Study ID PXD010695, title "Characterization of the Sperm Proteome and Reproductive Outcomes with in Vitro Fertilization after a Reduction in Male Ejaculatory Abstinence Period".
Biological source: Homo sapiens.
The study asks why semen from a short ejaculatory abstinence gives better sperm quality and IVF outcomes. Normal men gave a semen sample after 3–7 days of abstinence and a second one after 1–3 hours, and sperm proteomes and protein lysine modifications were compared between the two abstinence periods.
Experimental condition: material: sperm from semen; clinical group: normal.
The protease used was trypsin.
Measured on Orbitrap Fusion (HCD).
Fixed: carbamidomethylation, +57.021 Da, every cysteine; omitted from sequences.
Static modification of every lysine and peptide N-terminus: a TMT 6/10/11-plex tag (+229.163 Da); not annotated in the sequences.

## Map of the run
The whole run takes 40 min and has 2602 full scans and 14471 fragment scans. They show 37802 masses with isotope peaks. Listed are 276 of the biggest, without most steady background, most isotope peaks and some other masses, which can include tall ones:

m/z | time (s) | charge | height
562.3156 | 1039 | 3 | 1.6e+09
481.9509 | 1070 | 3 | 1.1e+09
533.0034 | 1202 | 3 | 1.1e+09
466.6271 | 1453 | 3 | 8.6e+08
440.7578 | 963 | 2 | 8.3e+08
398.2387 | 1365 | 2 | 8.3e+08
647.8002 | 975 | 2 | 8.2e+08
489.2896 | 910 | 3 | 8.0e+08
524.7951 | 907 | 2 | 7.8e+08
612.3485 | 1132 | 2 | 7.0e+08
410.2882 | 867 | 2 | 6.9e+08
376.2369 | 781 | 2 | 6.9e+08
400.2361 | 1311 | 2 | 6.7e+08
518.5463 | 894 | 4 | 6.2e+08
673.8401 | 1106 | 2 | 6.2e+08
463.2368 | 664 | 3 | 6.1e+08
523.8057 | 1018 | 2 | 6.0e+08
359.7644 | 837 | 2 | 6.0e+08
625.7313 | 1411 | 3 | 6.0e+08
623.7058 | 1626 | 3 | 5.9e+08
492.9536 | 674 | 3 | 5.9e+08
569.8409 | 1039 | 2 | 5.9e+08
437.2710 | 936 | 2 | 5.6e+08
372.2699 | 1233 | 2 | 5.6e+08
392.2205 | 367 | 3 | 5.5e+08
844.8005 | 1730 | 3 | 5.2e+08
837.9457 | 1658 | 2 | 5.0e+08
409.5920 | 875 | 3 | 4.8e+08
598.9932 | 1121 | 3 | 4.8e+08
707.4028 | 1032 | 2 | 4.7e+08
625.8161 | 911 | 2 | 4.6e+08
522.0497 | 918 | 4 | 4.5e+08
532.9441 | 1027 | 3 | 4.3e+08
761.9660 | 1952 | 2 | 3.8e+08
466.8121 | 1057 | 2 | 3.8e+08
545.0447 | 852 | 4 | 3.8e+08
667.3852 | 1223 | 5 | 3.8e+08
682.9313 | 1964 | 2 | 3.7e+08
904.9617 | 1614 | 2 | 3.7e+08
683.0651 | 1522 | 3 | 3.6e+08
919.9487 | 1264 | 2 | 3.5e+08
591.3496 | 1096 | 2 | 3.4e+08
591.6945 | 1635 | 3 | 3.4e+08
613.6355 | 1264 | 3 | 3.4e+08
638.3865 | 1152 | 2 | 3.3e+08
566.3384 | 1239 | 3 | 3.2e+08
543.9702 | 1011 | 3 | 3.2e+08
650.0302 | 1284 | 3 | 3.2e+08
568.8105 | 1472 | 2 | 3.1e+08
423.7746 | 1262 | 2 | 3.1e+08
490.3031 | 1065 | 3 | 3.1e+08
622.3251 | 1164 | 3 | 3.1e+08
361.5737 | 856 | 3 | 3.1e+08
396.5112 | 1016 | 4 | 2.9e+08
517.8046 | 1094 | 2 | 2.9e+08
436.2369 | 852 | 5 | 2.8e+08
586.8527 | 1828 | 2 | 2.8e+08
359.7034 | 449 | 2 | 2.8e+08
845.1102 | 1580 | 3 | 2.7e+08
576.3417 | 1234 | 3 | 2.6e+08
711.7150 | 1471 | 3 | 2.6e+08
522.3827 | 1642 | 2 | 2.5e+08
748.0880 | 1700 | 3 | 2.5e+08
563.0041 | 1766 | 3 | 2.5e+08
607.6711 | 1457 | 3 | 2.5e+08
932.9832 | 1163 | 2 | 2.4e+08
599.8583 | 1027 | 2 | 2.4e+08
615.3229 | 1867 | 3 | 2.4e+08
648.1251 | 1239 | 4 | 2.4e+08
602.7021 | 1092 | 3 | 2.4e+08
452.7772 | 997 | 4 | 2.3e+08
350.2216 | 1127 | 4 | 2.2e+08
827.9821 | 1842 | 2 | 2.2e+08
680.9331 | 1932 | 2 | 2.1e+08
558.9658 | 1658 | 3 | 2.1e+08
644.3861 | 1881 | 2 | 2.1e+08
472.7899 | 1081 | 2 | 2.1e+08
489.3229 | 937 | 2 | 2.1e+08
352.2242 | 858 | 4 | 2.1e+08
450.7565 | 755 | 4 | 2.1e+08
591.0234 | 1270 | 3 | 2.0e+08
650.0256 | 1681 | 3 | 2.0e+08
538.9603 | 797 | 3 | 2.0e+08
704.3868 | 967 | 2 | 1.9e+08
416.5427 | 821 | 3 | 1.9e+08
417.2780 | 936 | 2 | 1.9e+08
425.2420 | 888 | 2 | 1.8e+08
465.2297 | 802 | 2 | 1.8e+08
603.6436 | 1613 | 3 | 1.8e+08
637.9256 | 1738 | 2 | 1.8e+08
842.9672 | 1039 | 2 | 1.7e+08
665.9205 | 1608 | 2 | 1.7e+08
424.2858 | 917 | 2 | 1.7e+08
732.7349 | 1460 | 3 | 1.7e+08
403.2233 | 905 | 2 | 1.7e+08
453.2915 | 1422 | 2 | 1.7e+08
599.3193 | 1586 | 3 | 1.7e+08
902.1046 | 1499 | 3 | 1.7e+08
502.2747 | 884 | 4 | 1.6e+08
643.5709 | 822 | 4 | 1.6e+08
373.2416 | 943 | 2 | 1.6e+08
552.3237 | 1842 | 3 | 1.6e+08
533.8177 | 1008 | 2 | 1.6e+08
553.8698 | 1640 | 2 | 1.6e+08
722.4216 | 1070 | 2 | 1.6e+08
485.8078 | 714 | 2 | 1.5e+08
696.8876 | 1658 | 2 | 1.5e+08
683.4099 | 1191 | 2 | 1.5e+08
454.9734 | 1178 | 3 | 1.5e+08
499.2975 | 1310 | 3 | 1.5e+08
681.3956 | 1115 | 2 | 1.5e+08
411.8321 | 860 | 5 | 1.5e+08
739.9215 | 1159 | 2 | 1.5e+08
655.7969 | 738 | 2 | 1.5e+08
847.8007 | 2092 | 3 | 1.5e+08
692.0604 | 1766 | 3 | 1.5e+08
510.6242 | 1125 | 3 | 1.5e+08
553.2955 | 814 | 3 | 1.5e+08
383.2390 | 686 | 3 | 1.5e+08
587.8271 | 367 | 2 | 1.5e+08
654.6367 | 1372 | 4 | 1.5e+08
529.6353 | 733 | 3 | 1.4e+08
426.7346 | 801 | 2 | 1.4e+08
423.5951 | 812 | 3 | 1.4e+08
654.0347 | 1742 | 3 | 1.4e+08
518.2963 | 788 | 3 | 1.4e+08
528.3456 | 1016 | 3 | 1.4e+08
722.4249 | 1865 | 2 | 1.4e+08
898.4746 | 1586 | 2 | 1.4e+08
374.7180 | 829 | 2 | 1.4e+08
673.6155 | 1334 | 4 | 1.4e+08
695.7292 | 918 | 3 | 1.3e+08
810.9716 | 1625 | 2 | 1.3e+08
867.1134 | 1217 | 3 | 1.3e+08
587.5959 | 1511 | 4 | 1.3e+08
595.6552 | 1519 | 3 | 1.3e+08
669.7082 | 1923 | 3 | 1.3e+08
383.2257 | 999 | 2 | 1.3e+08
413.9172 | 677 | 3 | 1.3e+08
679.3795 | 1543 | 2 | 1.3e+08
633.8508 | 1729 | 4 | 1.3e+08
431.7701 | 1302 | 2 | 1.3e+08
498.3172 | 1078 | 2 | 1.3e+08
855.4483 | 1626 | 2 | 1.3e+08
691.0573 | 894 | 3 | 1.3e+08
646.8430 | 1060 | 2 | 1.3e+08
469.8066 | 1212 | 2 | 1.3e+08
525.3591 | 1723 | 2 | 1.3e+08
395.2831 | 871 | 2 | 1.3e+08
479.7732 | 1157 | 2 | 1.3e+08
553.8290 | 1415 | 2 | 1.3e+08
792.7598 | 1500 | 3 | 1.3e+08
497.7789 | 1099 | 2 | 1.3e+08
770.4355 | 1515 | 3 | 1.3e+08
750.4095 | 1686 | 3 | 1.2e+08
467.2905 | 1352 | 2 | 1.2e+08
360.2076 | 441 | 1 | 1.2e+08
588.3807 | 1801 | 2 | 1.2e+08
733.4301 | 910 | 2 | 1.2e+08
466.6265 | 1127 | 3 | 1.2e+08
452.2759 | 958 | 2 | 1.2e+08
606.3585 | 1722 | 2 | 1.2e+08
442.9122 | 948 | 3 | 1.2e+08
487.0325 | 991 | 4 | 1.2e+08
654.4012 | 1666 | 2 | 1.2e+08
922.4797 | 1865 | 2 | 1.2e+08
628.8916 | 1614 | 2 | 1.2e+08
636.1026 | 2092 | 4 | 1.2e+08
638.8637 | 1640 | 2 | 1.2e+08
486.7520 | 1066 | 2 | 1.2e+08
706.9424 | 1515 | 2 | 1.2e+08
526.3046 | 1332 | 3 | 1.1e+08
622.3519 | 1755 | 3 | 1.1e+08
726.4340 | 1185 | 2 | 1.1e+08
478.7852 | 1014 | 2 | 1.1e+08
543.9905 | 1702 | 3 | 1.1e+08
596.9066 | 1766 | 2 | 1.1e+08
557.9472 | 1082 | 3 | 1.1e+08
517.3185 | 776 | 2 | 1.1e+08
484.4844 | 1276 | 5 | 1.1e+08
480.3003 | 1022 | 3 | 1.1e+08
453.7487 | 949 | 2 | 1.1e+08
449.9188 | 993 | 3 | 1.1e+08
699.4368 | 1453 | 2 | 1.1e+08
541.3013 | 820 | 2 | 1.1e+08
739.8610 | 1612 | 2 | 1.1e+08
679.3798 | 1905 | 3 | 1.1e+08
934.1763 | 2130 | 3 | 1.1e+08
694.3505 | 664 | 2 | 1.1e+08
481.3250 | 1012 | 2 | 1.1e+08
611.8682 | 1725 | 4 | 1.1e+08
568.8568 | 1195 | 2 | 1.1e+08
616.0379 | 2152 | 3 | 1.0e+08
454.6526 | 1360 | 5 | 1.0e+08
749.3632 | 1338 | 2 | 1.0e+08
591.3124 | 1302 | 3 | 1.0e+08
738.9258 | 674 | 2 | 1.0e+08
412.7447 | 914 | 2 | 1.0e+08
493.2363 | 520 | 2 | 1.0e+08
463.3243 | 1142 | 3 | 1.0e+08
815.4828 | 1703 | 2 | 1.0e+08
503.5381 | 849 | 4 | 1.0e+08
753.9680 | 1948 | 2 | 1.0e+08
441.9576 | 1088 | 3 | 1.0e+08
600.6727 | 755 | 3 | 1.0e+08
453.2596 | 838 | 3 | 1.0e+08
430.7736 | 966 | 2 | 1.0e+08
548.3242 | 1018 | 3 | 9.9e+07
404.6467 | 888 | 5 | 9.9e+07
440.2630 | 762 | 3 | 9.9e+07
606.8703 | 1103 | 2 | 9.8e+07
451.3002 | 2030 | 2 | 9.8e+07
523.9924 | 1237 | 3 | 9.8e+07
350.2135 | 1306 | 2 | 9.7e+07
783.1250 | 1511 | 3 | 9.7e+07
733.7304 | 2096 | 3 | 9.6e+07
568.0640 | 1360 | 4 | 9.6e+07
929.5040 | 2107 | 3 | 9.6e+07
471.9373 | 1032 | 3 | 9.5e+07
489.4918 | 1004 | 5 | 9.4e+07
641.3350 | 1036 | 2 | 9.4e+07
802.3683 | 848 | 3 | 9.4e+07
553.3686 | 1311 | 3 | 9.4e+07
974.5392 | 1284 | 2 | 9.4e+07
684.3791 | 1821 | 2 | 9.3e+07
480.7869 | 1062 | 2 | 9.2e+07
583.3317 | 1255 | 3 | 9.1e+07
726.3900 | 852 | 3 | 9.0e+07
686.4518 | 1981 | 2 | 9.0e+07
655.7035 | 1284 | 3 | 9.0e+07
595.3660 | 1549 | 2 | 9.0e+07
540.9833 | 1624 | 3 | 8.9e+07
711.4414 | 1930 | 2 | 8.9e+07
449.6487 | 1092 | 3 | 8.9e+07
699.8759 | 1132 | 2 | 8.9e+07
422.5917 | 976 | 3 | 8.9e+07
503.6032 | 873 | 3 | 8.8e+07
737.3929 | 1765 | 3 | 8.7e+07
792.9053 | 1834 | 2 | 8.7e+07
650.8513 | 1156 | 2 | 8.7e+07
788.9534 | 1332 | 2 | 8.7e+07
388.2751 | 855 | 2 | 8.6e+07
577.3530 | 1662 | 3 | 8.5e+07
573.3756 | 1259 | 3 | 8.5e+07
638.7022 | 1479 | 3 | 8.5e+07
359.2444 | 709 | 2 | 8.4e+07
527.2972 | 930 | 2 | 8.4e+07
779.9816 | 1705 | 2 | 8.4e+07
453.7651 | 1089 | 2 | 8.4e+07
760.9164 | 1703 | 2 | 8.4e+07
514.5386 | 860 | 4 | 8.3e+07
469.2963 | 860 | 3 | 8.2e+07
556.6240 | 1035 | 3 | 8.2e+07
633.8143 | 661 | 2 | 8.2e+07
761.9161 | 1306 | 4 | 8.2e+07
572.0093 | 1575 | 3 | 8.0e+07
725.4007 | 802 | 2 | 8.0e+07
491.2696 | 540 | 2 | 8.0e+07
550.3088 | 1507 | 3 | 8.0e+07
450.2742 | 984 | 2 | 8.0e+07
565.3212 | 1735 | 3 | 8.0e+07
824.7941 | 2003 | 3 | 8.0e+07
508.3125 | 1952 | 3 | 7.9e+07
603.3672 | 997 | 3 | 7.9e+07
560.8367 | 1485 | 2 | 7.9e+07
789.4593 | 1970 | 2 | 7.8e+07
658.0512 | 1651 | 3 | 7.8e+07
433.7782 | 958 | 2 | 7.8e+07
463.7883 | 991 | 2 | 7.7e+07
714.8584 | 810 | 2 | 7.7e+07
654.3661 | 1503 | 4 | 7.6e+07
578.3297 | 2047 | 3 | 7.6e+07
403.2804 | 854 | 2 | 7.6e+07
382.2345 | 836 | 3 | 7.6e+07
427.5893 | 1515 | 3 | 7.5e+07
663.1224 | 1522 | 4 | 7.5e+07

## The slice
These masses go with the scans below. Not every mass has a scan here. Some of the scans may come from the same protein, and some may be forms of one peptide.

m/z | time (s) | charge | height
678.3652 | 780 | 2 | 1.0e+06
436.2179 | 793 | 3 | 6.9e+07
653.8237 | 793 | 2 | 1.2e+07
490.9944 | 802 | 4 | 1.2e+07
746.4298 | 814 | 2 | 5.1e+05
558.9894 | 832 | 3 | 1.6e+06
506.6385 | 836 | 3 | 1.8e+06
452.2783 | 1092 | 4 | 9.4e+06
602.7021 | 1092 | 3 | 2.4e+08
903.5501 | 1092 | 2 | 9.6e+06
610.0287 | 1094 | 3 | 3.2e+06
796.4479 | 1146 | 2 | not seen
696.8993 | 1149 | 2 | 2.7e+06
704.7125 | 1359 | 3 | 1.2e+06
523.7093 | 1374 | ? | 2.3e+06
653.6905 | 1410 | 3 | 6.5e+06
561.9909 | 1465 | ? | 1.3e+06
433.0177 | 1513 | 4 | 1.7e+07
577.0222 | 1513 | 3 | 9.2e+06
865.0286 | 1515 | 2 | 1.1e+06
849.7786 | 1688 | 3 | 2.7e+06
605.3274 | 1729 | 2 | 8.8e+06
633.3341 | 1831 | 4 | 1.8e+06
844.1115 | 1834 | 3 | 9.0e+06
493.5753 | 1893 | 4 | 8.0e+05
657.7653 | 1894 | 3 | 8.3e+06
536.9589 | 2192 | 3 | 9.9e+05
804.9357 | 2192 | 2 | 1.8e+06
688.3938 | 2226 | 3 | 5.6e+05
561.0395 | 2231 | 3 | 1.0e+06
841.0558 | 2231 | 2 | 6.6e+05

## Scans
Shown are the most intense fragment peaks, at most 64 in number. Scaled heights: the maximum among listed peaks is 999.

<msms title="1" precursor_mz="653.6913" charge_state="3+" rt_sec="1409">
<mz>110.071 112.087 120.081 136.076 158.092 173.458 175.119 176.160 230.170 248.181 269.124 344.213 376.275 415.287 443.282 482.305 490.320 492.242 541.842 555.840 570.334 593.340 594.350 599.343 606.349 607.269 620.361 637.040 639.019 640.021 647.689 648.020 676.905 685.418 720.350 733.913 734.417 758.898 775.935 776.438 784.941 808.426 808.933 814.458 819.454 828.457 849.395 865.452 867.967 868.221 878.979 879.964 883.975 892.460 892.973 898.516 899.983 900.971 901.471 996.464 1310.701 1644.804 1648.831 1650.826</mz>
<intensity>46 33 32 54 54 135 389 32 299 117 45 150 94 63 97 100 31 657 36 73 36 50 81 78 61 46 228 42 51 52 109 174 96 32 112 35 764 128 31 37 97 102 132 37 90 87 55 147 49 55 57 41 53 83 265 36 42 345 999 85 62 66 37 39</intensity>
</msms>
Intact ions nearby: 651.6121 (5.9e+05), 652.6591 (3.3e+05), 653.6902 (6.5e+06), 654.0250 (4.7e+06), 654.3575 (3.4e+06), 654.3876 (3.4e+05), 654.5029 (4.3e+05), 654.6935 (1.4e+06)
Matched peaks: 175.119 is y1, 492.242 is y4, 607.269 is y5, 720.350 is y6, 849.395 is y7, 996.464 is y8, 758.898 is y10^2, 808.426 is y11^2, 344.213 is b1, 443.282 is b2, 606.349 is b3, 482.305 is b4^2, 555.840 is b5^2, 620.361 is b6^2, 676.905 is b7^2, 734.417 is b8^2, 784.941 is b9^2, 828.457 is b10^2, 892.973 is b11^2, 158.092 is y1-NH3, 775.935 is b9-H2O^2, 819.454 is b10-H2O^2, 883.975 is b11-H2O^2, 415.287 is a2, 647.689 is prec-H2O^3, 648.020 is prec-NH3^3, 112.087 is Imm-R-NH3, 120.081 is Imm-F, 136.076 is Imm-Y, 230.170 is cleaved tag, 776.438 is b9-H2O^2 13C, 808.933 is y11^2 13C
Putative peptide: NVYKFELDTSER
Posterior probability: 99%
From: Dolichyl-diphosphooligosaccharide--protein glycosyltransferase subunit 2 (RPN2, P04844)

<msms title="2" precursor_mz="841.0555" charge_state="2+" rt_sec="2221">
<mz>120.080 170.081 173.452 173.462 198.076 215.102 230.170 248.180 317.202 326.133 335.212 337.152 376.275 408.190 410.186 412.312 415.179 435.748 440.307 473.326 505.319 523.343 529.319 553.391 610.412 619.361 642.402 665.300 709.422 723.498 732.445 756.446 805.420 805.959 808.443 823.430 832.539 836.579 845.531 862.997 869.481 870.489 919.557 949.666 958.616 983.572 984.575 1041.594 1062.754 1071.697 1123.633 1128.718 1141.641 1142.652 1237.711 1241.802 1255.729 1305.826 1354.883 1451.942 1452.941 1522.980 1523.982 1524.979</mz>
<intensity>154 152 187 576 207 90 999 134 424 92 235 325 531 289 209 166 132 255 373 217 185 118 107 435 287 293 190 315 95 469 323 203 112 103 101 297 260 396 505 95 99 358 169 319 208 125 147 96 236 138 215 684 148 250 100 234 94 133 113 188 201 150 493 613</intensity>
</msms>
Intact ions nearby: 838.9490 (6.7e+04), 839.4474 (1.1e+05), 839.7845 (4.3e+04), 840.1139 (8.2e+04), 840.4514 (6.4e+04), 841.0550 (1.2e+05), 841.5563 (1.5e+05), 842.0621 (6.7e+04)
Matched peaks: 376.275 is y1, 505.319 is y2, 619.361 is y3, 732.445 is y4, 845.531 is y5, 958.616 is y6, 1071.697 is y7, 1128.718 is y8, 1241.802 is y9, 1354.883 is y10, 440.307 is b2, 553.391 is b3, 610.412 is b4, 723.498 is b5, 836.579 is b6, 949.666 is b7, 1062.754 is b8, 1305.826 is b10, 412.312 is a2, 832.539 is prec-NH3^2, 230.170 is cleaved tag
Putative peptide: PLLGLILLNEK
Posterior probability: 99%
From: Exportin-7 (XPO7, Q9UIA9) (or a close relative)

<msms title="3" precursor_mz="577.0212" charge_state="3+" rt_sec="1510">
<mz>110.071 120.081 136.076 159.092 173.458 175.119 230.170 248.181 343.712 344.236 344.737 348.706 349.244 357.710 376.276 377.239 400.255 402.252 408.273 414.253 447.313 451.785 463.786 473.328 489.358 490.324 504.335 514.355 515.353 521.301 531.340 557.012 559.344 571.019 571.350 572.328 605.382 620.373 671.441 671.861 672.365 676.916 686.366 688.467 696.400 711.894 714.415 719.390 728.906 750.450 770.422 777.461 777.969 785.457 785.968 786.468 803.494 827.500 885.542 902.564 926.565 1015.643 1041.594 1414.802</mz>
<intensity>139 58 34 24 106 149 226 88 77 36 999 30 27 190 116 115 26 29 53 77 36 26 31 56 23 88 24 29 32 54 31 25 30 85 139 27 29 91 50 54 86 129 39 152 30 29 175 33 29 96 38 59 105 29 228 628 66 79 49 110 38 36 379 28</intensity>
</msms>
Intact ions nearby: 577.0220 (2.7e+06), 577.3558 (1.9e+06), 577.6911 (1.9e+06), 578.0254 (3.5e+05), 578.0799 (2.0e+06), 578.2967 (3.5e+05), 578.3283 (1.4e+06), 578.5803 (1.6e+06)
Matched peaks: 175.119 is y1, 688.467 is y4, 344.737 is y4^2, 803.494 is y5, 402.252 is y5^2, 902.564 is y6, 451.785 is y6^2, 1015.643 is y7, 620.373 is y9^2, 676.916 is y10^2, 377.239 is b1, 490.324 is b2, 714.415 is b4, 357.710 is b4^2, 827.500 is b5, 414.253 is b5^2, 926.565 is b6, 463.786 is b6^2, 1041.594 is b7, 521.301 is b7^2, 777.969 is b10^2, 515.353 is y2-NH3, 671.441 is y4-NH3, 786.468 is y5-NH3, 885.542 is y6-NH3, 559.344 is b3-H2O, 696.400 is b4-H2O, 348.706 is b4-H2O^2, 349.244 is a1, 571.019 is prec-H2O^3, 571.350 is prec-NH3^3, 514.355 is internal-GVK, 110.071 is Imm-H, 120.081 is Imm-F, 230.170 is cleaved tag
Putative peptide: FLSHLVDGVKR
Posterior probability: 99%
From: Exportin-7 (XPO7, Q9UIA9)

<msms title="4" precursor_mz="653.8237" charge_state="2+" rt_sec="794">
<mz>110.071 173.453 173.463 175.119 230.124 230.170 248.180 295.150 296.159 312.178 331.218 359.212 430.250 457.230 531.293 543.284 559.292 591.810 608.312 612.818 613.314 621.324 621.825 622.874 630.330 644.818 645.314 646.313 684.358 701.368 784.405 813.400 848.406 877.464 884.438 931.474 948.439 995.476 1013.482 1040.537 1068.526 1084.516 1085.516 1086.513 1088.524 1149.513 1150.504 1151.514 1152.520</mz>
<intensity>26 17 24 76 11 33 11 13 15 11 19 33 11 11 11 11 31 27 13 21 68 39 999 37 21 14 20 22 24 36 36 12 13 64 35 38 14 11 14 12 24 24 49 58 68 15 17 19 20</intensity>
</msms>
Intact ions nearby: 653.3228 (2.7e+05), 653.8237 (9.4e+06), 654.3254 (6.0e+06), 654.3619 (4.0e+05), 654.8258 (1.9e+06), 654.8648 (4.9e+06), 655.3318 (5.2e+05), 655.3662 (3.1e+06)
Matched peaks: 175.119 is y1, 312.178 is y2, 948.439 is y8, 359.212 is b1, 430.250 is b2, 559.292 is b3, 630.330 is b4, 701.368 is b5, 848.406 is b6, 995.476 is b7, 295.150 is y2-NH3, 684.358 is y6-CH4SO, 813.400 is y7-CH4SO, 884.438 is y8-CH4SO, 784.405 is b6-CH4SO, 931.474 is b7-CH4SO, 1068.526 is b8-CH4SO, 331.218 is a1, 531.293 is a3, 621.825 is prec-CH4SO^2, 644.818 is prec-H2O^2, 645.314 is prec-NH3^2, 110.071 is Imm-H, 230.170 is cleaved tag
Putative peptide: EAEAAM[Oxidation]FHR
Posterior probability: 99%
From: a variant or close relative of Pyruvate kinase PKM (PKM, P14618)

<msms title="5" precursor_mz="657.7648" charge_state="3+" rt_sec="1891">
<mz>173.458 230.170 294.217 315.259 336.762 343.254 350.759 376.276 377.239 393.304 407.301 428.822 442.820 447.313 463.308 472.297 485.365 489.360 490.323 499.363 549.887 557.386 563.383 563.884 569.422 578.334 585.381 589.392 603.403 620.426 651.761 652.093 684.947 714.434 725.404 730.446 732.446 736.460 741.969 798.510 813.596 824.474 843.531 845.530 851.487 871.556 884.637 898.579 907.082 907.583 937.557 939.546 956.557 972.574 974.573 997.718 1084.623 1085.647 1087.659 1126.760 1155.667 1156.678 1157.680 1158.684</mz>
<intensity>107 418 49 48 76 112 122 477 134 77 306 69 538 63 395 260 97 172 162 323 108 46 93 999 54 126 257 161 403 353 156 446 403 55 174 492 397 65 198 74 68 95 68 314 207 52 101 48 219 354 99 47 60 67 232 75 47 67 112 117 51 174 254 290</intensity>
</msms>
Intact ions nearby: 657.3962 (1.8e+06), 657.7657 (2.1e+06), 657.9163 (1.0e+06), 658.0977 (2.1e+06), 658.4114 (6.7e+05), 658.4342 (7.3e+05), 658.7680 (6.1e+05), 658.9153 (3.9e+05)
Matched peaks: 376.276 is y1, 489.360 is y2, 603.403 is y3, 732.446 is y4, 845.530 is y5, 974.573 is y6, 1087.659 is y7, 1158.684 is y8, 294.217 is b1^2, 350.759 is b2^2, 813.596 is b3, 407.301 is b3^2, 884.637 is b4, 442.820 is b4^2, 997.718 is b5, 499.363 is b5^2, 1126.760 is b6, 563.884 is b6^2, 620.426 is b7^2, 684.947 is b8^2, 741.969 is b9^2, 798.510 is b10^2, 714.434 is y4-H2O, 956.557 is y6-H2O, 651.761 is prec-H2O^3, 652.093 is prec-NH3^3, 230.170 is cleaved tag
Putative peptide: KILAIELENLK
Posterior probability: 99%
From: Shootin-1 (SHTN1, A0MZ66)

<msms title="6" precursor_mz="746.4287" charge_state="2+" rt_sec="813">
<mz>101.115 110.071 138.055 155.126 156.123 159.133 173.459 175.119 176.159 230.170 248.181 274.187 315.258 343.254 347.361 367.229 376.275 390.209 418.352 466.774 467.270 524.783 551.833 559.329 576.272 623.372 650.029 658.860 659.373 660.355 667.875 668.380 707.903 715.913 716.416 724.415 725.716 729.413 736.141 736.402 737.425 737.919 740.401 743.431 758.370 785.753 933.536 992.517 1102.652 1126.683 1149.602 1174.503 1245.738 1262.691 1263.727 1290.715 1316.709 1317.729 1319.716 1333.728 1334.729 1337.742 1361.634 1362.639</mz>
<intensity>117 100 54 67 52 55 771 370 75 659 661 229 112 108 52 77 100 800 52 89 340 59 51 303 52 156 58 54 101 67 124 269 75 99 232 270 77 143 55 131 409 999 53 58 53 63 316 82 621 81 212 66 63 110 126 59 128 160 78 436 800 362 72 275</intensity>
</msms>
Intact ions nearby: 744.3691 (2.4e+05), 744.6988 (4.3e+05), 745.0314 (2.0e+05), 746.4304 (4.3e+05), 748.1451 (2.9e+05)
Matched peaks: 175.119 is y1, 390.209 is y3, 576.272 is y5, 933.536 is y6, 467.270 is y6^2, 524.783 is y7^2, 1149.602 is y8, 343.254 is b1, 559.329 is b3, 1102.652 is b6, 551.833 is b6^2, 1317.729 is b8, 659.373 is b8^2, 315.258 is a1, 737.425 is prec-H2O^2, 737.919 is prec-NH3^2, 230.170 is cleaved tag
Putative peptide: ITDKADTNR
Posterior probability: 98%
From: Synaptosomal-associated protein 23 (SNAP23, O00161)

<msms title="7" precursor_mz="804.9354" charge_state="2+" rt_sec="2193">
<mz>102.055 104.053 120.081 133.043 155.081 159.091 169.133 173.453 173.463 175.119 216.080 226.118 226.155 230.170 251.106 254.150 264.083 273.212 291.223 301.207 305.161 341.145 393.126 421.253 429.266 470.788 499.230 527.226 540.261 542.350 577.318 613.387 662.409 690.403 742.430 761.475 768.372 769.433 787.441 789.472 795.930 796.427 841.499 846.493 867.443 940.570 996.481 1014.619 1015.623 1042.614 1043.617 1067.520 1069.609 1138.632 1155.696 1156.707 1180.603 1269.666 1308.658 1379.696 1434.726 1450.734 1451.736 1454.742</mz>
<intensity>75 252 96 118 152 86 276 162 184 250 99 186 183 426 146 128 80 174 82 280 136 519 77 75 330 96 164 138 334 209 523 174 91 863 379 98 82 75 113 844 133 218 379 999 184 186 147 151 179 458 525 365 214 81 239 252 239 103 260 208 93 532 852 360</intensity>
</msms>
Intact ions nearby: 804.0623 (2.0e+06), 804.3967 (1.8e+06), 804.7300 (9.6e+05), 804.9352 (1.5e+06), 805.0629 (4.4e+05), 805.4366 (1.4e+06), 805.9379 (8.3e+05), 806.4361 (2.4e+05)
Matched peaks: 175.119 is y1, 540.261 is y4, 768.372 is y6, 867.443 is y7, 996.481 is y8, 1067.520 is y9, 1180.603 is y10, 1308.658 is y11, 301.207 is b1, 429.266 is b2, 542.350 is b3, 613.387 is b4, 742.430 is b5, 841.499 is b6, 940.570 is b7, 1069.609 is b8, 305.161 is y2-NH3, 1138.632 is b9-H2O, 1269.666 is b10-H2O, 273.212 is a1, 795.930 is prec-H2O^2, 796.427 is prec-NH3^2, 102.055 is Imm-E, 104.053 is Imm-M, 120.081 is Imm-F, 230.170 is cleaved tag
Putative peptide: AQLAEVVESMFR
Posterior probability: 99%
From: Dual oxidase 1 (DUOX1, Q9NRD9) (or a close relative)

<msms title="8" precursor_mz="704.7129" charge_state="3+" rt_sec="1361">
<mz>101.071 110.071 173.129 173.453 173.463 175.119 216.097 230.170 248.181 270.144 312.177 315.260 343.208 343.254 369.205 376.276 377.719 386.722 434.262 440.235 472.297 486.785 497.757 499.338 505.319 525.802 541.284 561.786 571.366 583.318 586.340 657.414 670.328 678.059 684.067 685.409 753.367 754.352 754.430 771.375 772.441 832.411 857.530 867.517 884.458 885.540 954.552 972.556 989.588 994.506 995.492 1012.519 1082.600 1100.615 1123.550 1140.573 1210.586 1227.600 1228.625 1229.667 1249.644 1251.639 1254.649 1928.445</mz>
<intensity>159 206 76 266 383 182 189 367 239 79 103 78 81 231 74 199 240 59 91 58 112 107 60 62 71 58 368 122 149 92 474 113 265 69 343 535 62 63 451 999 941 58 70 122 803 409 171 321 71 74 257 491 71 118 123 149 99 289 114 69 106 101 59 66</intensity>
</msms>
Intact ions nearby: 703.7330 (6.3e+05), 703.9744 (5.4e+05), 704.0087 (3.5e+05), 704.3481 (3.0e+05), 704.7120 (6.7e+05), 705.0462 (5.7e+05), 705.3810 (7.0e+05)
Matched peaks: 175.119 is y1, 312.177 is y2, 440.235 is y3, 541.284 is y4, 670.328 is y5, 771.375 is y6, 884.458 is y7, 1012.519 is y8, 1140.573 is y9, 1227.600 is y10, 343.254 is b1, 472.297 is b2, 586.340 is b3, 685.409 is b4, 772.441 is b5, 972.556 is b7, 1100.615 is b8, 753.367 is y6-H2O, 754.352 is y6-NH3, 994.506 is y8-H2O, 995.492 is y8-NH3, 497.757 is y8-H2O^2, 1123.550 is y9-NH3, 561.786 is y9-H2O^2, 1210.586 is y10-NH3, 754.430 is b5-H2O, 867.517 is b6-H2O, 954.552 is b7-H2O, 1082.600 is b8-H2O, 315.260 is a1, 657.414 is a4, 216.097 is internal-SQ, 101.071 is Imm-Q, 110.071 is Imm-H, 230.170 is cleaved tag
Putative peptide: LENVSLSQQLTETQHR
Posterior probability: 99%
From: Golgin subfamily A member 3 (GOLGA3, Q08378)

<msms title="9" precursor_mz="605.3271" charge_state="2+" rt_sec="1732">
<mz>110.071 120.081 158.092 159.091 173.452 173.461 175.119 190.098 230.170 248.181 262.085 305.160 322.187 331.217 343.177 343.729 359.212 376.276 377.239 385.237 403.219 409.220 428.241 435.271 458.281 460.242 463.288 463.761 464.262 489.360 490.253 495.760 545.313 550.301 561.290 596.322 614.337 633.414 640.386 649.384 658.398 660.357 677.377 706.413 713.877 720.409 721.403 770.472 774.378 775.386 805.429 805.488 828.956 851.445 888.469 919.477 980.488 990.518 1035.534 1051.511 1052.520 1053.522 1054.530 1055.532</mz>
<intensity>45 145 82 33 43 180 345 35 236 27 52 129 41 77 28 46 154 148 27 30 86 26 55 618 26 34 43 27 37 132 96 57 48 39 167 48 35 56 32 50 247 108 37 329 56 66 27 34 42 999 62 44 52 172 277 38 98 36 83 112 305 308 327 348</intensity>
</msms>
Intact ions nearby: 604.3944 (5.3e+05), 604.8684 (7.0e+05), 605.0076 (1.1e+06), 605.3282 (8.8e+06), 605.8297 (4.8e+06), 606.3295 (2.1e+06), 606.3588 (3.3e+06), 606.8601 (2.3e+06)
Matched peaks: 175.119 is y1, 322.187 is y2, 435.271 is y3, 550.301 is y4, 720.409 is y6, 851.445 is y7, 359.212 is b1, 490.253 is b2, 561.290 is b3, 660.357 is b4, 775.386 is b5, 888.469 is b6, 1035.534 is b7, 158.092 is y1-NH3, 305.160 is y2-NH3, 331.217 is a1, 596.322 is prec-H2O^2, 120.081 is Imm-F, 230.170 is cleaved tag
Putative peptide: EMAVDLFR
Posterior probability: 99%
From: Protein SPMIP7 (SPMIP7, A4D263)

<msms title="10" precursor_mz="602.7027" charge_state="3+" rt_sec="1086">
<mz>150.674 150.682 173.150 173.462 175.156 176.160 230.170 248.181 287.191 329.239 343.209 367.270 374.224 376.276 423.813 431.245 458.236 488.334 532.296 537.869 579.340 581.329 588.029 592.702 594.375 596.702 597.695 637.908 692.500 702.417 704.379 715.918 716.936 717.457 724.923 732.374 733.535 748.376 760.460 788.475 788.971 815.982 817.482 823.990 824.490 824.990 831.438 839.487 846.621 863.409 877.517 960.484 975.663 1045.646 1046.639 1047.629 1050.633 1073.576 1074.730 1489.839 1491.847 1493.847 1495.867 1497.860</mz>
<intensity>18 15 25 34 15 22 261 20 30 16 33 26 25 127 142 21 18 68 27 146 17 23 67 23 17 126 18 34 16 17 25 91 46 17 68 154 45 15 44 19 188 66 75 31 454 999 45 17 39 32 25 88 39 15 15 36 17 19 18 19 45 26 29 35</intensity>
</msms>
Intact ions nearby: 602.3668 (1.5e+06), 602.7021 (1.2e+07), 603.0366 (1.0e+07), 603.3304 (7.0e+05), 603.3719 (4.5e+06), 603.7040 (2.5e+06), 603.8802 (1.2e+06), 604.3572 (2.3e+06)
Matched peaks: 376.276 is y1, 733.535 is y2, 367.270 is y2^2, 846.621 is y3, 423.813 is y3^2, 975.663 is y4, 488.334 is y4^2, 1074.730 is y5, 537.869 is y5^2, 637.908 is y7^2, 716.936 is y9^2, 760.460 is y10^2, 287.191 is b1, 374.224 is b2, 431.245 is b3, 532.296 is b4, 732.374 is b6, 831.438 is b7, 960.484 is b8, 1073.576 is b9, 715.918 is b10^2, 704.379 is a6, 596.702 is prec-H2O^3, 230.170 is cleaved tag
Putative peptide: GSGTAEVELKK
Posterior probability: 99%
From: Pyruvate kinase PKM (PKM, P14618)

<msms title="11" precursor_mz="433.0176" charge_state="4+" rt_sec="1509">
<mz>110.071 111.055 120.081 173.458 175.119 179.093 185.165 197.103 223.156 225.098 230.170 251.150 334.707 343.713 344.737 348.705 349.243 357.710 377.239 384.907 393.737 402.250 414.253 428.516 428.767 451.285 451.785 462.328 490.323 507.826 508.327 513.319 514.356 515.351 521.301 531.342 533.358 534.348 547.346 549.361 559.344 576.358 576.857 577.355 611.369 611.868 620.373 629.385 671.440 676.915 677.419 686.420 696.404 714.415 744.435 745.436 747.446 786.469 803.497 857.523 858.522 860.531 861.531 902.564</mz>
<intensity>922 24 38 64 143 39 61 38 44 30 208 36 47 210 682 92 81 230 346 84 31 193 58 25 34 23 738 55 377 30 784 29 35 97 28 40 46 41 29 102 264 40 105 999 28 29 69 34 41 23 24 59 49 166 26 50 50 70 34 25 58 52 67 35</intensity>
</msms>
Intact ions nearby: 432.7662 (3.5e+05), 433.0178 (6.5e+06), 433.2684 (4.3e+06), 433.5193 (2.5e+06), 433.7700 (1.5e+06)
The same neutral mass as scan 3, in a different charge state and at about the same time. Shared peaks include that scan's y1, y4^2, y5, y5^2, y6, y6^2, y9^2 and y10^2.
Matched peaks: 175.119 is y1, 344.737 is y4^2, 803.497 is y5, 402.250 is y5^2, 902.564 is y6, 451.785 is y6^2, 508.327 is y7^2, 576.857 is y8^2, 384.907 is y8^3, 620.373 is y9^2, 676.915 is y10^2, 377.239 is b1, 490.323 is b2, 577.355 is b3, 714.415 is b4, 357.710 is b4^2, 414.253 is b5^2, 521.301 is b7^2, 515.351 is y2-NH3, 671.440 is y4-NH3, 786.469 is y5-NH3, 393.737 is y5-NH3^2, 611.369 is y9-H2O^2, 559.344 is b3-H2O, 696.404 is b4-H2O, 348.705 is b4-H2O^2, 349.243 is a1, 462.328 is a2, 549.361 is a3, 686.420 is a4, 428.516 is prec-H2O^4, 428.767 is prec-NH3^4, 197.103 is internal-SH-CO, 223.156 is internal-HL-CO, 225.098 is internal-SH, 251.150 is internal-HL, 514.356 is internal-GVK, 629.385 is internal-DGVK, 110.071 is Imm-H, 120.081 is Imm-F, 230.170 is cleaved tag, 611.868 is y9-H2O^2 13C, 677.419 is y10^2 13C
Putative peptide: FLSHLVDGVKR
Posterior probability: 99%
From: Exportin-7 (XPO7, Q9UIA9)

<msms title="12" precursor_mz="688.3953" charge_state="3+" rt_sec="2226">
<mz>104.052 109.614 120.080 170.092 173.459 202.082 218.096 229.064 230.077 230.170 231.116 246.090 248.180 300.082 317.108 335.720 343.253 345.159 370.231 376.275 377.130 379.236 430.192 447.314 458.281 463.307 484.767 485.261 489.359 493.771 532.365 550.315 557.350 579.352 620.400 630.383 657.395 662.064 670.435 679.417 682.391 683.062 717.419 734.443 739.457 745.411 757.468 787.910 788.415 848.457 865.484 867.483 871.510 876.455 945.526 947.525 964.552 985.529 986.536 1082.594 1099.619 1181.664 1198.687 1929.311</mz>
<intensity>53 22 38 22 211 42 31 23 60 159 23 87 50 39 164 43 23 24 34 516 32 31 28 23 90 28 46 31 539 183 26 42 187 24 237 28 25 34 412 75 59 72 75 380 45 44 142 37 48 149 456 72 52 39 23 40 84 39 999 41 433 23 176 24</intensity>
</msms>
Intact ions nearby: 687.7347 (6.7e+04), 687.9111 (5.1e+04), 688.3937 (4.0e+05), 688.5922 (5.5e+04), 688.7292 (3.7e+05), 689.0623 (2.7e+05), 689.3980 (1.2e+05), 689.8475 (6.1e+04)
Matched peaks: 376.275 is y1, 489.359 is y2, 620.400 is y3, 734.443 is y4, 865.484 is y5, 964.552 is y6, 343.253 is b1, 458.281 is b2, 557.350 is b3, 670.435 is b4, 757.468 is b5, 871.510 is b6, 986.536 is b7, 1099.619 is b8, 1198.687 is b9, 717.419 is y4-NH3, 848.457 is y5-NH3, 947.525 is y6-NH3, 739.457 is b5-H2O, 1082.594 is b8-NH3, 1181.664 is b9-NH3, 682.391 is prec-H2O^3, 202.082 is internal-SN, 218.096 is internal-MN-CO, 230.077 is internal-ND, 231.116 is internal-VM, 246.090 is internal-MN, 317.108 is internal-SND, 345.159 is internal-VMN, 377.130 is internal-MNM, 430.192 is internal-LSND, 104.052 is Imm-M, 230.170 is cleaved tag
Putative peptide: LDVLSNDLVMNMLK
Posterior probability: 99%
From: Fructose-1,6-bisphosphatase 1 (FBP1, P09467)

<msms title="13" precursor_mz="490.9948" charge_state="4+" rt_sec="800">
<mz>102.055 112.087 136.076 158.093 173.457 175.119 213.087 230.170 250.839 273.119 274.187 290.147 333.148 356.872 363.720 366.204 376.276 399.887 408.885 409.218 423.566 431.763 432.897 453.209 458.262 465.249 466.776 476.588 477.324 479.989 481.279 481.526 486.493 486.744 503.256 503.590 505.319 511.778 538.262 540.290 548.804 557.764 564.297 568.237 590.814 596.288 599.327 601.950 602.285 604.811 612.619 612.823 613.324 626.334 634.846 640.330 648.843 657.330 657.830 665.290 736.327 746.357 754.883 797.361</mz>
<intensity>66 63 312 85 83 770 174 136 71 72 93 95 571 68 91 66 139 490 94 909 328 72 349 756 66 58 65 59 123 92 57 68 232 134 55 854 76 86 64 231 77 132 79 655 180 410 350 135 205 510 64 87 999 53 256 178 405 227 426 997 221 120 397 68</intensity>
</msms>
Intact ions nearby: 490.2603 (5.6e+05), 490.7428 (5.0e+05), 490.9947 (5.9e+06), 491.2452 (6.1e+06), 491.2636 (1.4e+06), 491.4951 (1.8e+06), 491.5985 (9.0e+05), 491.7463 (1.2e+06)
Matched peaks: none made
Putative peptide: unidentified

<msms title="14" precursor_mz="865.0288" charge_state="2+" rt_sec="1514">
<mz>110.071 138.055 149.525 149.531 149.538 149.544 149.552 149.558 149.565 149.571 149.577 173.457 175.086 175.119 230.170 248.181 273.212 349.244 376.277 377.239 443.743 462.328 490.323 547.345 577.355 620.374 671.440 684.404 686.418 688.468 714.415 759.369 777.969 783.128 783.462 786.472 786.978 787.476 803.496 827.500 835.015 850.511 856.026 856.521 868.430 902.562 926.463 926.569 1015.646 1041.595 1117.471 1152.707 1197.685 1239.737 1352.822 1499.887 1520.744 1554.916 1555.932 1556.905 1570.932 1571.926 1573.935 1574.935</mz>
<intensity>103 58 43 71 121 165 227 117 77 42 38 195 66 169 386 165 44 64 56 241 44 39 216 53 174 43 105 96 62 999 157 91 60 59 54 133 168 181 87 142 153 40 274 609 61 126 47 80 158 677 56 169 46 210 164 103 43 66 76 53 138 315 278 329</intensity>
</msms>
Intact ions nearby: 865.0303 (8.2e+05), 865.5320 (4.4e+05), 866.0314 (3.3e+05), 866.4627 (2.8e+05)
The same neutral mass as scan 3, in a different charge state and at about the same time. The peaks in common include that scan's b7, b10^2, y1, y4, y5, y6, y7 and y9^2.
Matched peaks: 175.119 is y1, 688.468 is y4, 803.496 is y5, 902.562 is y6, 1015.646 is y7, 1152.707 is y8, 1239.737 is y9, 620.374 is y9^2, 1352.822 is y10, 377.239 is b1, 490.323 is b2, 577.355 is b3, 714.415 is b4, 827.500 is b5, 926.569 is b6, 1041.595 is b7, 1197.685 is b9, 777.969 is b10^2, 671.440 is y4-NH3, 786.472 is y5-NH3, 349.244 is a1, 462.328 is a2, 686.418 is a4, 856.026 is prec-H2O^2, 856.521 is prec-NH3^2, 110.071 is Imm-H, 230.170 is cleaved tag
Putative peptide: FLSHLVDGVKR
Posterior probability: 99%
From: Exportin-7 (XPO7, Q9UIA9)

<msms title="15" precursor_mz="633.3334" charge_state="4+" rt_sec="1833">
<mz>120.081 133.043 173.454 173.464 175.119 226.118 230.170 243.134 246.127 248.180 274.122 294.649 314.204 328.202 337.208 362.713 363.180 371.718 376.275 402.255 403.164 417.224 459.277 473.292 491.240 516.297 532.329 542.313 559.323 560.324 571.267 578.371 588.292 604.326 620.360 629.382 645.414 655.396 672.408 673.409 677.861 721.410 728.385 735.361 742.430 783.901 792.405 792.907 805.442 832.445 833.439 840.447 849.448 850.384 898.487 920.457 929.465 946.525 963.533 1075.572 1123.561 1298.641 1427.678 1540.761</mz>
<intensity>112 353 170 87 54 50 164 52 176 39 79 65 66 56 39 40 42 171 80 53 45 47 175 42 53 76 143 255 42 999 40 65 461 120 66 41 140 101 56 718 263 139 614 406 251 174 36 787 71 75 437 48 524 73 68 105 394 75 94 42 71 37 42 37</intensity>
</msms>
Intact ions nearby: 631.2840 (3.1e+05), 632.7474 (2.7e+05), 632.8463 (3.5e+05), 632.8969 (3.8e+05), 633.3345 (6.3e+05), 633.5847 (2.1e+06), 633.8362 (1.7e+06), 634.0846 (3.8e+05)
Matched peaks: 175.119 is y1, 363.180 is y3, 491.240 is y4, 246.127 is y4^2, 588.292 is y5, 294.649 is y5^2, 735.361 is y6, 850.384 is y7, 604.326 is y8^2, 677.861 is y9^2, 728.385 is y10^2, 792.907 is y11^2, 849.448 is y12^2, 929.465 is y13^2, 402.255 is b2, 459.277 is b3, 560.324 is b4, 673.409 is b5, 833.439 is b6, 946.525 is b7, 1075.572 is b8, 898.487 is b12^2, 571.267 is y5-NH3, 783.901 is y11-H2O^2, 840.447 is y12-H2O^2, 920.457 is y13-H2O^2, 542.313 is b4-H2O, 655.396 is b5-H2O, 532.329 is a4, 645.414 is a5, 805.442 is a6, 226.118 is internal-PQ, 243.134 is internal-LE, 274.122 is internal-IC, 403.164 is internal-CLE, 473.292 is internal-KD, 620.360 is internal-FKD, 721.410 is internal-TFKD, 120.081 is Imm-F, 133.043 is Imm-C(cam), 230.170 is cleaved tag
Putative peptide: TAGTICLETFKDFPQMGR
Posterior probability: 99%
From: Eukaryotic peptide chain release factor GTP-binding subunit ERF3A (GSPT1, P15170) (or a close relative)

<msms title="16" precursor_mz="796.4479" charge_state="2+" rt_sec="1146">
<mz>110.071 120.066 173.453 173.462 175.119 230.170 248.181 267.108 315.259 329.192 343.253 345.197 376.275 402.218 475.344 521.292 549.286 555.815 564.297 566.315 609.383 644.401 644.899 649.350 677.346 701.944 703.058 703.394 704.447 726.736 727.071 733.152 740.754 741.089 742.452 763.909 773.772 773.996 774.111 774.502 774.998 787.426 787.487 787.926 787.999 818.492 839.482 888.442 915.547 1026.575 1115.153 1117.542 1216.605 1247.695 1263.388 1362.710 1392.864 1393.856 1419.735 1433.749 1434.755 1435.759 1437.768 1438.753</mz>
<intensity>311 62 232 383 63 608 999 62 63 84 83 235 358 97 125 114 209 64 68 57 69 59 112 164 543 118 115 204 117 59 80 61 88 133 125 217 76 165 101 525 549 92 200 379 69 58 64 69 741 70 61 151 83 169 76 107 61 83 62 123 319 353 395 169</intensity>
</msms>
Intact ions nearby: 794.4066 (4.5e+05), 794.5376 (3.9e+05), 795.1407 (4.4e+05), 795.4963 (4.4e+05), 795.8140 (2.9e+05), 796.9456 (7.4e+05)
Matched peaks: 376.275 is y1, 475.344 is y2, 704.447 is y4, 818.492 is y5, 915.547 is y6, 1247.695 is y9, 345.197 is b1, 402.218 is b2, 549.286 is b3, 677.346 is b4, 888.442 is b6, 1117.542 is b8, 1216.605 is b9, 1026.575 is y7-NH3, 521.292 is a3, 649.350 is a4, 787.926 is prec-NH3^2, 230.170 is cleaved tag
Putative peptide: DGFQPNTQVK
Posterior probability: 99%
From: 26S proteasome regulatory subunit 6A (PSMC3, P17980)

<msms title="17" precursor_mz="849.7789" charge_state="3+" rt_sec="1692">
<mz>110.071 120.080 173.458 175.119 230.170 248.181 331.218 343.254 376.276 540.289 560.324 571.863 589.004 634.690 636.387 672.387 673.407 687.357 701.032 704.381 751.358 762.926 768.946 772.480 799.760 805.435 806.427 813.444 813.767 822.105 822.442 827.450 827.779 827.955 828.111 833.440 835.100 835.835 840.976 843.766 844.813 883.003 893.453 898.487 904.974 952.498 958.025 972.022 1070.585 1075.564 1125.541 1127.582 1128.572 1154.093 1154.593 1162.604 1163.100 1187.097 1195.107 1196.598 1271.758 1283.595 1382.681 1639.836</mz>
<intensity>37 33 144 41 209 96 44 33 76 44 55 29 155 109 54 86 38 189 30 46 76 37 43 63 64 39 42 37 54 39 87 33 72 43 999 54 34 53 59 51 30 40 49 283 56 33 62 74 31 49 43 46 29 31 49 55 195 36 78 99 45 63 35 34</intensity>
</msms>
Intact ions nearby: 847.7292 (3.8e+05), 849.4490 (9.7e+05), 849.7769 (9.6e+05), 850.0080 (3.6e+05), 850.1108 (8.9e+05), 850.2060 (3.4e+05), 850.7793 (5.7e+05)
Matched peaks: 175.119 is y1, 751.358 is y6, 331.218 is b1, 560.324 is b4, 673.407 is b5, 833.440 is b6, 1075.564 is b8, 840.976 is b11^2, 898.487 is b12^2, 972.022 is b13^2, 540.289 is y5-CH4SO, 687.357 is y6-CH4SO, 828.111 is prec-CH4SO^3, 843.766 is prec-NH3^3, 120.080 is Imm-F, 230.170 is cleaved tag
Putative peptide: TAGTICLETFKDFPQM[Oxidation]GR at M+1
Posterior probability: 99%
From: Eukaryotic peptide chain release factor GTP-binding subunit ERF3A (GSPT1, P15170) (or a close relative)

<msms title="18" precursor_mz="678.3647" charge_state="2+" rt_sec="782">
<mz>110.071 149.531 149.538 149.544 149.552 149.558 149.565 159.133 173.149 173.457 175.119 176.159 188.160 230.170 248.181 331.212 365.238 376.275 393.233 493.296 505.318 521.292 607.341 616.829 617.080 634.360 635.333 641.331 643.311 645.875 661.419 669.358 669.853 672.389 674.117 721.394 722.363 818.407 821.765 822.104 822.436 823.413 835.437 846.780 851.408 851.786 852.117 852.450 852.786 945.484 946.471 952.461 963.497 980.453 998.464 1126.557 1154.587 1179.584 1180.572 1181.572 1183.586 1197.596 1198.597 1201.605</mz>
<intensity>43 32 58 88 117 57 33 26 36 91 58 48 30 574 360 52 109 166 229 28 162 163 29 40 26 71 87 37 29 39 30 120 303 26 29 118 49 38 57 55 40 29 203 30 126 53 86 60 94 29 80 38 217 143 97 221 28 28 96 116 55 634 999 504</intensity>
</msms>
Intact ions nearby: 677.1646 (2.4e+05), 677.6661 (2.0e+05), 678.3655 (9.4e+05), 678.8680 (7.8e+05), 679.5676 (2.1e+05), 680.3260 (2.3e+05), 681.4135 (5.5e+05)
Matched peaks: 376.275 is y1, 505.318 is y2, 634.360 is y3, 721.394 is y4, 835.437 is y5, 963.497 is y6, 393.233 is b1, 521.292 is b2, 635.333 is b3, 722.363 is b4, 851.408 is b5, 980.453 is b6, 818.407 is y5-NH3, 945.484 is y6-H2O, 946.471 is y6-NH3, 365.238 is a1, 493.296 is a2, 607.341 is a3, 823.413 is a5, 952.461 is a6, 669.358 is prec-H2O^2, 669.853 is prec-NH3^2, 230.170 is cleaved tag
Putative peptide: YQNSEEK
Posterior probability: 99%
From: Shootin-1 (SHTN1, A0MZ66)

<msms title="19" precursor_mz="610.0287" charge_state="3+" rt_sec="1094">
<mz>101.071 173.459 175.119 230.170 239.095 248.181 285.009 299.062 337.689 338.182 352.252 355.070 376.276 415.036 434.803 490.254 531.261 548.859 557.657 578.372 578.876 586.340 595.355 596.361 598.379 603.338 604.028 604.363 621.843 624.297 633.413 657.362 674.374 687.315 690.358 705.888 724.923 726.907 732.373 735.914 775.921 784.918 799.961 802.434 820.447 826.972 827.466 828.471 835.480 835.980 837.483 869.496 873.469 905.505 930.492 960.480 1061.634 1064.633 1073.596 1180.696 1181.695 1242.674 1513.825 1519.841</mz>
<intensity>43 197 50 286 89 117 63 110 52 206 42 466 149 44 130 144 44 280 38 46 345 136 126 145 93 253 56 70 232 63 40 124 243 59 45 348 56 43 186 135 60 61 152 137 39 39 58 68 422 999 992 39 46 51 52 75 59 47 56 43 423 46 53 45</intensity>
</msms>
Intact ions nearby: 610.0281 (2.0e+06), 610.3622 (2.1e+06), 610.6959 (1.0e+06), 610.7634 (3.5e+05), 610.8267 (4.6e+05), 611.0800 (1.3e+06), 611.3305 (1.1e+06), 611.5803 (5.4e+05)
Matched peaks: none made
Putative peptide: unknown

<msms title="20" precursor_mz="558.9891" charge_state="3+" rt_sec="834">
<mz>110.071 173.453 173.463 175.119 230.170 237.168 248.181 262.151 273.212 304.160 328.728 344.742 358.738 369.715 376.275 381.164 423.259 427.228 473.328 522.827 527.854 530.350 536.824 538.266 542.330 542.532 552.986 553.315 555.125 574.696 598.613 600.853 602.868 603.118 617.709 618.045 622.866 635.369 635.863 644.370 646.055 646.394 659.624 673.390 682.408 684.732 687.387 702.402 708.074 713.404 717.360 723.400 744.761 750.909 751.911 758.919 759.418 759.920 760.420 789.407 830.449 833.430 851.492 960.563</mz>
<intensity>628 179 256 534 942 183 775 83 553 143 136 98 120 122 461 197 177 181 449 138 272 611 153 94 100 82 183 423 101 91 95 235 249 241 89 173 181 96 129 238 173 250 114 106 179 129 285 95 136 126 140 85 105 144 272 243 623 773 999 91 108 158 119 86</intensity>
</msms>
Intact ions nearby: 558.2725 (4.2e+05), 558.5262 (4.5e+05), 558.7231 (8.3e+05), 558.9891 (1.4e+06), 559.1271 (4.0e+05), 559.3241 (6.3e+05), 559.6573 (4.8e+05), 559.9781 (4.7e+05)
Matched peaks: 175.119 is y1, 717.360 is y6, 830.449 is y7, 358.738 is b2^2, 423.259 is b3^2, 536.824 is b5^2, 600.853 is b6^2, 644.370 is b7^2, 635.369 is b7-H2O^2, 635.863 is b7-NH3^2, 552.986 is prec-H2O^3, 553.315 is prec-NH3^3, 230.170 is cleaved tag
Putative peptide: KEELNQSVNR
Posterior probability: 99%
From: Centriole and centriolar satellite protein OFD1 (OFD1, O75665)

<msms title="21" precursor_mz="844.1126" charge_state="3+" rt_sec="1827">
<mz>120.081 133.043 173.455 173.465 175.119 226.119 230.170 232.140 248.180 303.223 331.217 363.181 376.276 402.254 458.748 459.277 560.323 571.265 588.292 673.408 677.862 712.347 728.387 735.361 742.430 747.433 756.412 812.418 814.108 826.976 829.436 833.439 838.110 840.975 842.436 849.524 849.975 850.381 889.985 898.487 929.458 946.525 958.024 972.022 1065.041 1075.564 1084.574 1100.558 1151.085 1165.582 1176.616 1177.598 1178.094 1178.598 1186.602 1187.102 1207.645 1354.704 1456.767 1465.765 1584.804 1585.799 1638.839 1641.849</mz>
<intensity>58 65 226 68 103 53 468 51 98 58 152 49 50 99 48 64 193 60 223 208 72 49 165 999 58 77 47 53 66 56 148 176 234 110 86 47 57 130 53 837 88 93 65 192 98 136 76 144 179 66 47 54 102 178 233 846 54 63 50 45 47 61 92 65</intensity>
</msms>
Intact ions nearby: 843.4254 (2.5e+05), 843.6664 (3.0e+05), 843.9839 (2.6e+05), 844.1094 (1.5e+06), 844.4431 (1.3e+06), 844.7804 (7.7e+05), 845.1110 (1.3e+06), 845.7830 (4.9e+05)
The same neutral mass as scan 15, in a different charge state and at about the same time. Recurring here: that scan's y1, y3, y5, y6, y7, y9^2, y10^2 and y13^2.
Matched peaks: 175.119 is y1, 232.140 is y2, 363.181 is y3, 588.292 is y5, 735.361 is y6, 850.381 is y7, 1207.645 is y8, 1354.704 is y9, 677.862 is y9^2, 728.387 is y10^2, 1584.804 is y11, 929.458 is y13^2, 1065.041 is y16^2, 1100.558 is y17^2, 331.217 is b1, 402.254 is b2, 459.277 is b3, 560.323 is b4, 673.408 is b5, 833.439 is b6, 946.525 is b7, 1075.564 is b8, 1176.616 is b9, 840.975 is b11^2, 898.487 is b12^2, 972.022 is b13^2, 1084.574 is b15^2, 1178.598 is b17^2, 571.265 is y5-NH3, 303.223 is a1, 838.110 is prec-H2O^3, 226.119 is internal-PQ, 120.081 is Imm-F, 133.043 is Imm-C(cam), 230.170 is cleaved tag, 1585.799 is y11 13C
Putative peptide: TAGTICLETFKDFPQMGR
Posterior probability: 99%
From: Eukaryotic peptide chain release factor GTP-binding subunit ERF3A (GSPT1, P15170) (or a close relative)

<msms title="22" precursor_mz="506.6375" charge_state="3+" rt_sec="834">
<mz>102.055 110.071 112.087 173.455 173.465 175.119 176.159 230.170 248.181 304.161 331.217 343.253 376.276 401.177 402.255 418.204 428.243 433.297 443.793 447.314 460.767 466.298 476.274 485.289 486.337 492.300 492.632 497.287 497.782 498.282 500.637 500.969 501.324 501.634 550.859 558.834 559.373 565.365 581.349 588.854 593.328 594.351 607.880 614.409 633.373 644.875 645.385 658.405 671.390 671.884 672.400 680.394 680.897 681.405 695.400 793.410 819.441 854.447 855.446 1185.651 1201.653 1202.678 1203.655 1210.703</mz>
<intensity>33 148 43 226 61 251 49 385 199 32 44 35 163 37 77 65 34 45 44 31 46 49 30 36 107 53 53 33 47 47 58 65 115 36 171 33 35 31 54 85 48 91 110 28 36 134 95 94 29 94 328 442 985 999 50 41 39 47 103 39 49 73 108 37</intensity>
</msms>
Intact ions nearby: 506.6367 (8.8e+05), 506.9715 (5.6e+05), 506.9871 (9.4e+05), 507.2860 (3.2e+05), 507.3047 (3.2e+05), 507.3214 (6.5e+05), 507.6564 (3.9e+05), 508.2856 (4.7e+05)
Matched peaks: 175.119 is y1, 304.161 is y2, 418.204 is y3, 558.834 is y7^2, 594.351 is y8^2, 331.217 is b1, 402.255 is b2, 501.324 is b3, 614.409 is b4, 486.337 is b5^2, 550.859 is b6^2, 607.880 is b7^2, 672.400 is b8^2, 401.177 is y3-NH3, 500.637 is prec-H2O^3, 500.969 is prec-NH3^3, 102.055 is Imm-E, 112.087 is Imm-R-NH3, 230.170 is cleaved tag
Putative peptide: TAVIKENER
Posterior probability: 99%
From: STE20-like serine/threonine-protein kinase (SLK, Q9H2G2)

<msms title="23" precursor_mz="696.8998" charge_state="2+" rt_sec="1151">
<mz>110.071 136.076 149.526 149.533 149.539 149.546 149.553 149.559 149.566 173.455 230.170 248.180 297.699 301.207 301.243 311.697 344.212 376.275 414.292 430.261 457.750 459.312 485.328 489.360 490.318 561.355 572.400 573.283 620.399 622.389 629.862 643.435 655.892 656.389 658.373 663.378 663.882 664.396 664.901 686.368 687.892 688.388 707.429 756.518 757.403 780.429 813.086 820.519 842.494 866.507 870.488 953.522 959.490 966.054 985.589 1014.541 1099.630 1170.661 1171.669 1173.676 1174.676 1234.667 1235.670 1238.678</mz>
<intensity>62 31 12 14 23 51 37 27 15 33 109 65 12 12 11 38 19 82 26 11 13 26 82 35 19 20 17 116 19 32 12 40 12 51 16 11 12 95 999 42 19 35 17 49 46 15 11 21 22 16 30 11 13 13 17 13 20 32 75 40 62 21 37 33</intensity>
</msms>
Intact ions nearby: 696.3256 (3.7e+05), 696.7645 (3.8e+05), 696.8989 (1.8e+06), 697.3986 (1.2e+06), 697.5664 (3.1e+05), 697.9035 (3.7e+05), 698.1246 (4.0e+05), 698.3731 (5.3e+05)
Matched peaks: 376.275 is y1, 707.429 is y4, 820.519 is y5, 344.212 is b1, 573.283 is b3, 686.368 is b4, 757.403 is b5, 870.488 is b6, 459.312 is y2-CH4SO, 572.400 is y3-CH4SO, 643.435 is y4-CH4SO, 756.518 is y5-CH4SO, 985.589 is y7-CH4SO, 953.522 is b7-CH4SO, 430.261 is a2, 658.373 is a4, 842.494 is a6, 664.901 is prec-CH4SO^2, 687.892 is prec-H2O^2, 688.388 is prec-NH3^2, 230.170 is cleaved tag
Putative peptide: NNDIALM[Oxidation]K
Posterior probability: 90%
From: Transmembrane protease serine 2 (TMPRSS2, O15393)

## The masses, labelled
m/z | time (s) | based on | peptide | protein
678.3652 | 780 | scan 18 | YQNSEEK | SHTN1
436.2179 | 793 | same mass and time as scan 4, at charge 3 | EAEAAM[Oxidation]FHR | a variant or close relative of PKM
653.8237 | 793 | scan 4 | EAEAAM[Oxidation]FHR | a variant or close relative of PKM
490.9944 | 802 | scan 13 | no label | -
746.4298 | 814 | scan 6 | ITDKADTNR | SNAP23
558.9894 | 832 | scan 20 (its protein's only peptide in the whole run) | KEELNQSVNR | OFD1 (rests on one peptide)
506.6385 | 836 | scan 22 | TAVIKENER | SLK
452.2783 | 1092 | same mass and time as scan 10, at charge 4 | GSGTAEVELKK | PKM
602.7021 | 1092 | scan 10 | GSGTAEVELKK | PKM
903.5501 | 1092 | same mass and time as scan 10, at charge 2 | GSGTAEVELKK | PKM
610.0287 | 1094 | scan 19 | no label | -
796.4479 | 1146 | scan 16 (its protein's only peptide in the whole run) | DGFQPNTQVK | PSMC3 (rests on one peptide)
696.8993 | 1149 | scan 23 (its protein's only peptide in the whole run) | NNDIALM[Oxidation]K | TMPRSS2 (rests on one peptide)
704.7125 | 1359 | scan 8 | LENVSLSQQLTETQHR | GOLGA3
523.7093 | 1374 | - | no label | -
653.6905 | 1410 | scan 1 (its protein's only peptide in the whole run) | NVYKFELDTSER | RPN2 (rests on one peptide)
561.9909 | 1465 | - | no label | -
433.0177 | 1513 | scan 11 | FLSHLVDGVKR | XPO7
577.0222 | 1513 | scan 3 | FLSHLVDGVKR | XPO7
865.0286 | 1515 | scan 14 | FLSHLVDGVKR | XPO7
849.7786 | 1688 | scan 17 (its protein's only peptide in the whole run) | TAGTICLETFKDFPQM[Oxidation]GR at M+1 | GSPT1 (or a close relative) (rests on one peptide)
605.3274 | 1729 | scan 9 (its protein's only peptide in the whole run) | EMAVDLFR | SPMIP7 (rests on one peptide)
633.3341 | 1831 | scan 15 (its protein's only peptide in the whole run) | TAGTICLETFKDFPQMGR | GSPT1 (or a close relative) (rests on one peptide)
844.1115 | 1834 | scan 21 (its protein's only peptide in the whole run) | TAGTICLETFKDFPQMGR | GSPT1 (or a close relative) (rests on one peptide)
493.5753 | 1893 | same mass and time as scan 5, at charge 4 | KILAIELENLK | SHTN1
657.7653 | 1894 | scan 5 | KILAIELENLK | SHTN1
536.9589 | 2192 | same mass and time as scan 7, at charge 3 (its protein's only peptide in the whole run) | AQLAEVVESMFR | DUOX1 (or a close relative) (rests on one peptide)
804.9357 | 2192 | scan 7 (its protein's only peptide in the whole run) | AQLAEVVESMFR | DUOX1 (or a close relative) (rests on one peptide)
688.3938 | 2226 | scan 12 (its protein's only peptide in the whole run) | LDVLSNDLVMNMLK | FBP1 (rests on one peptide)
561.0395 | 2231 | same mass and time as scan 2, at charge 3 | PLLGLILLNEK | XPO7 (or a close relative)
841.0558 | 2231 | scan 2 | PLLGLILLNEK | XPO7 (or a close relative)

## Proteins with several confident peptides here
- Scans 2, 3, 11 and 14: 2 peptides of Exportin-7 (XPO7, Q9UIA9). These scans cover residues 303-313 and 1004-1014 of its 1087 residues. 1 of the peptides could also come from a close relative.
- Scans 4 and 10: 2 peptides of Pyruvate kinase PKM (PKM, P14618) or of its close relatives.
- Scans 5 and 18: 2 peptides of Shootin-1 (SHTN1, A0MZ66). These scans cover residues 159-169 and 324-330 of its 631 residues.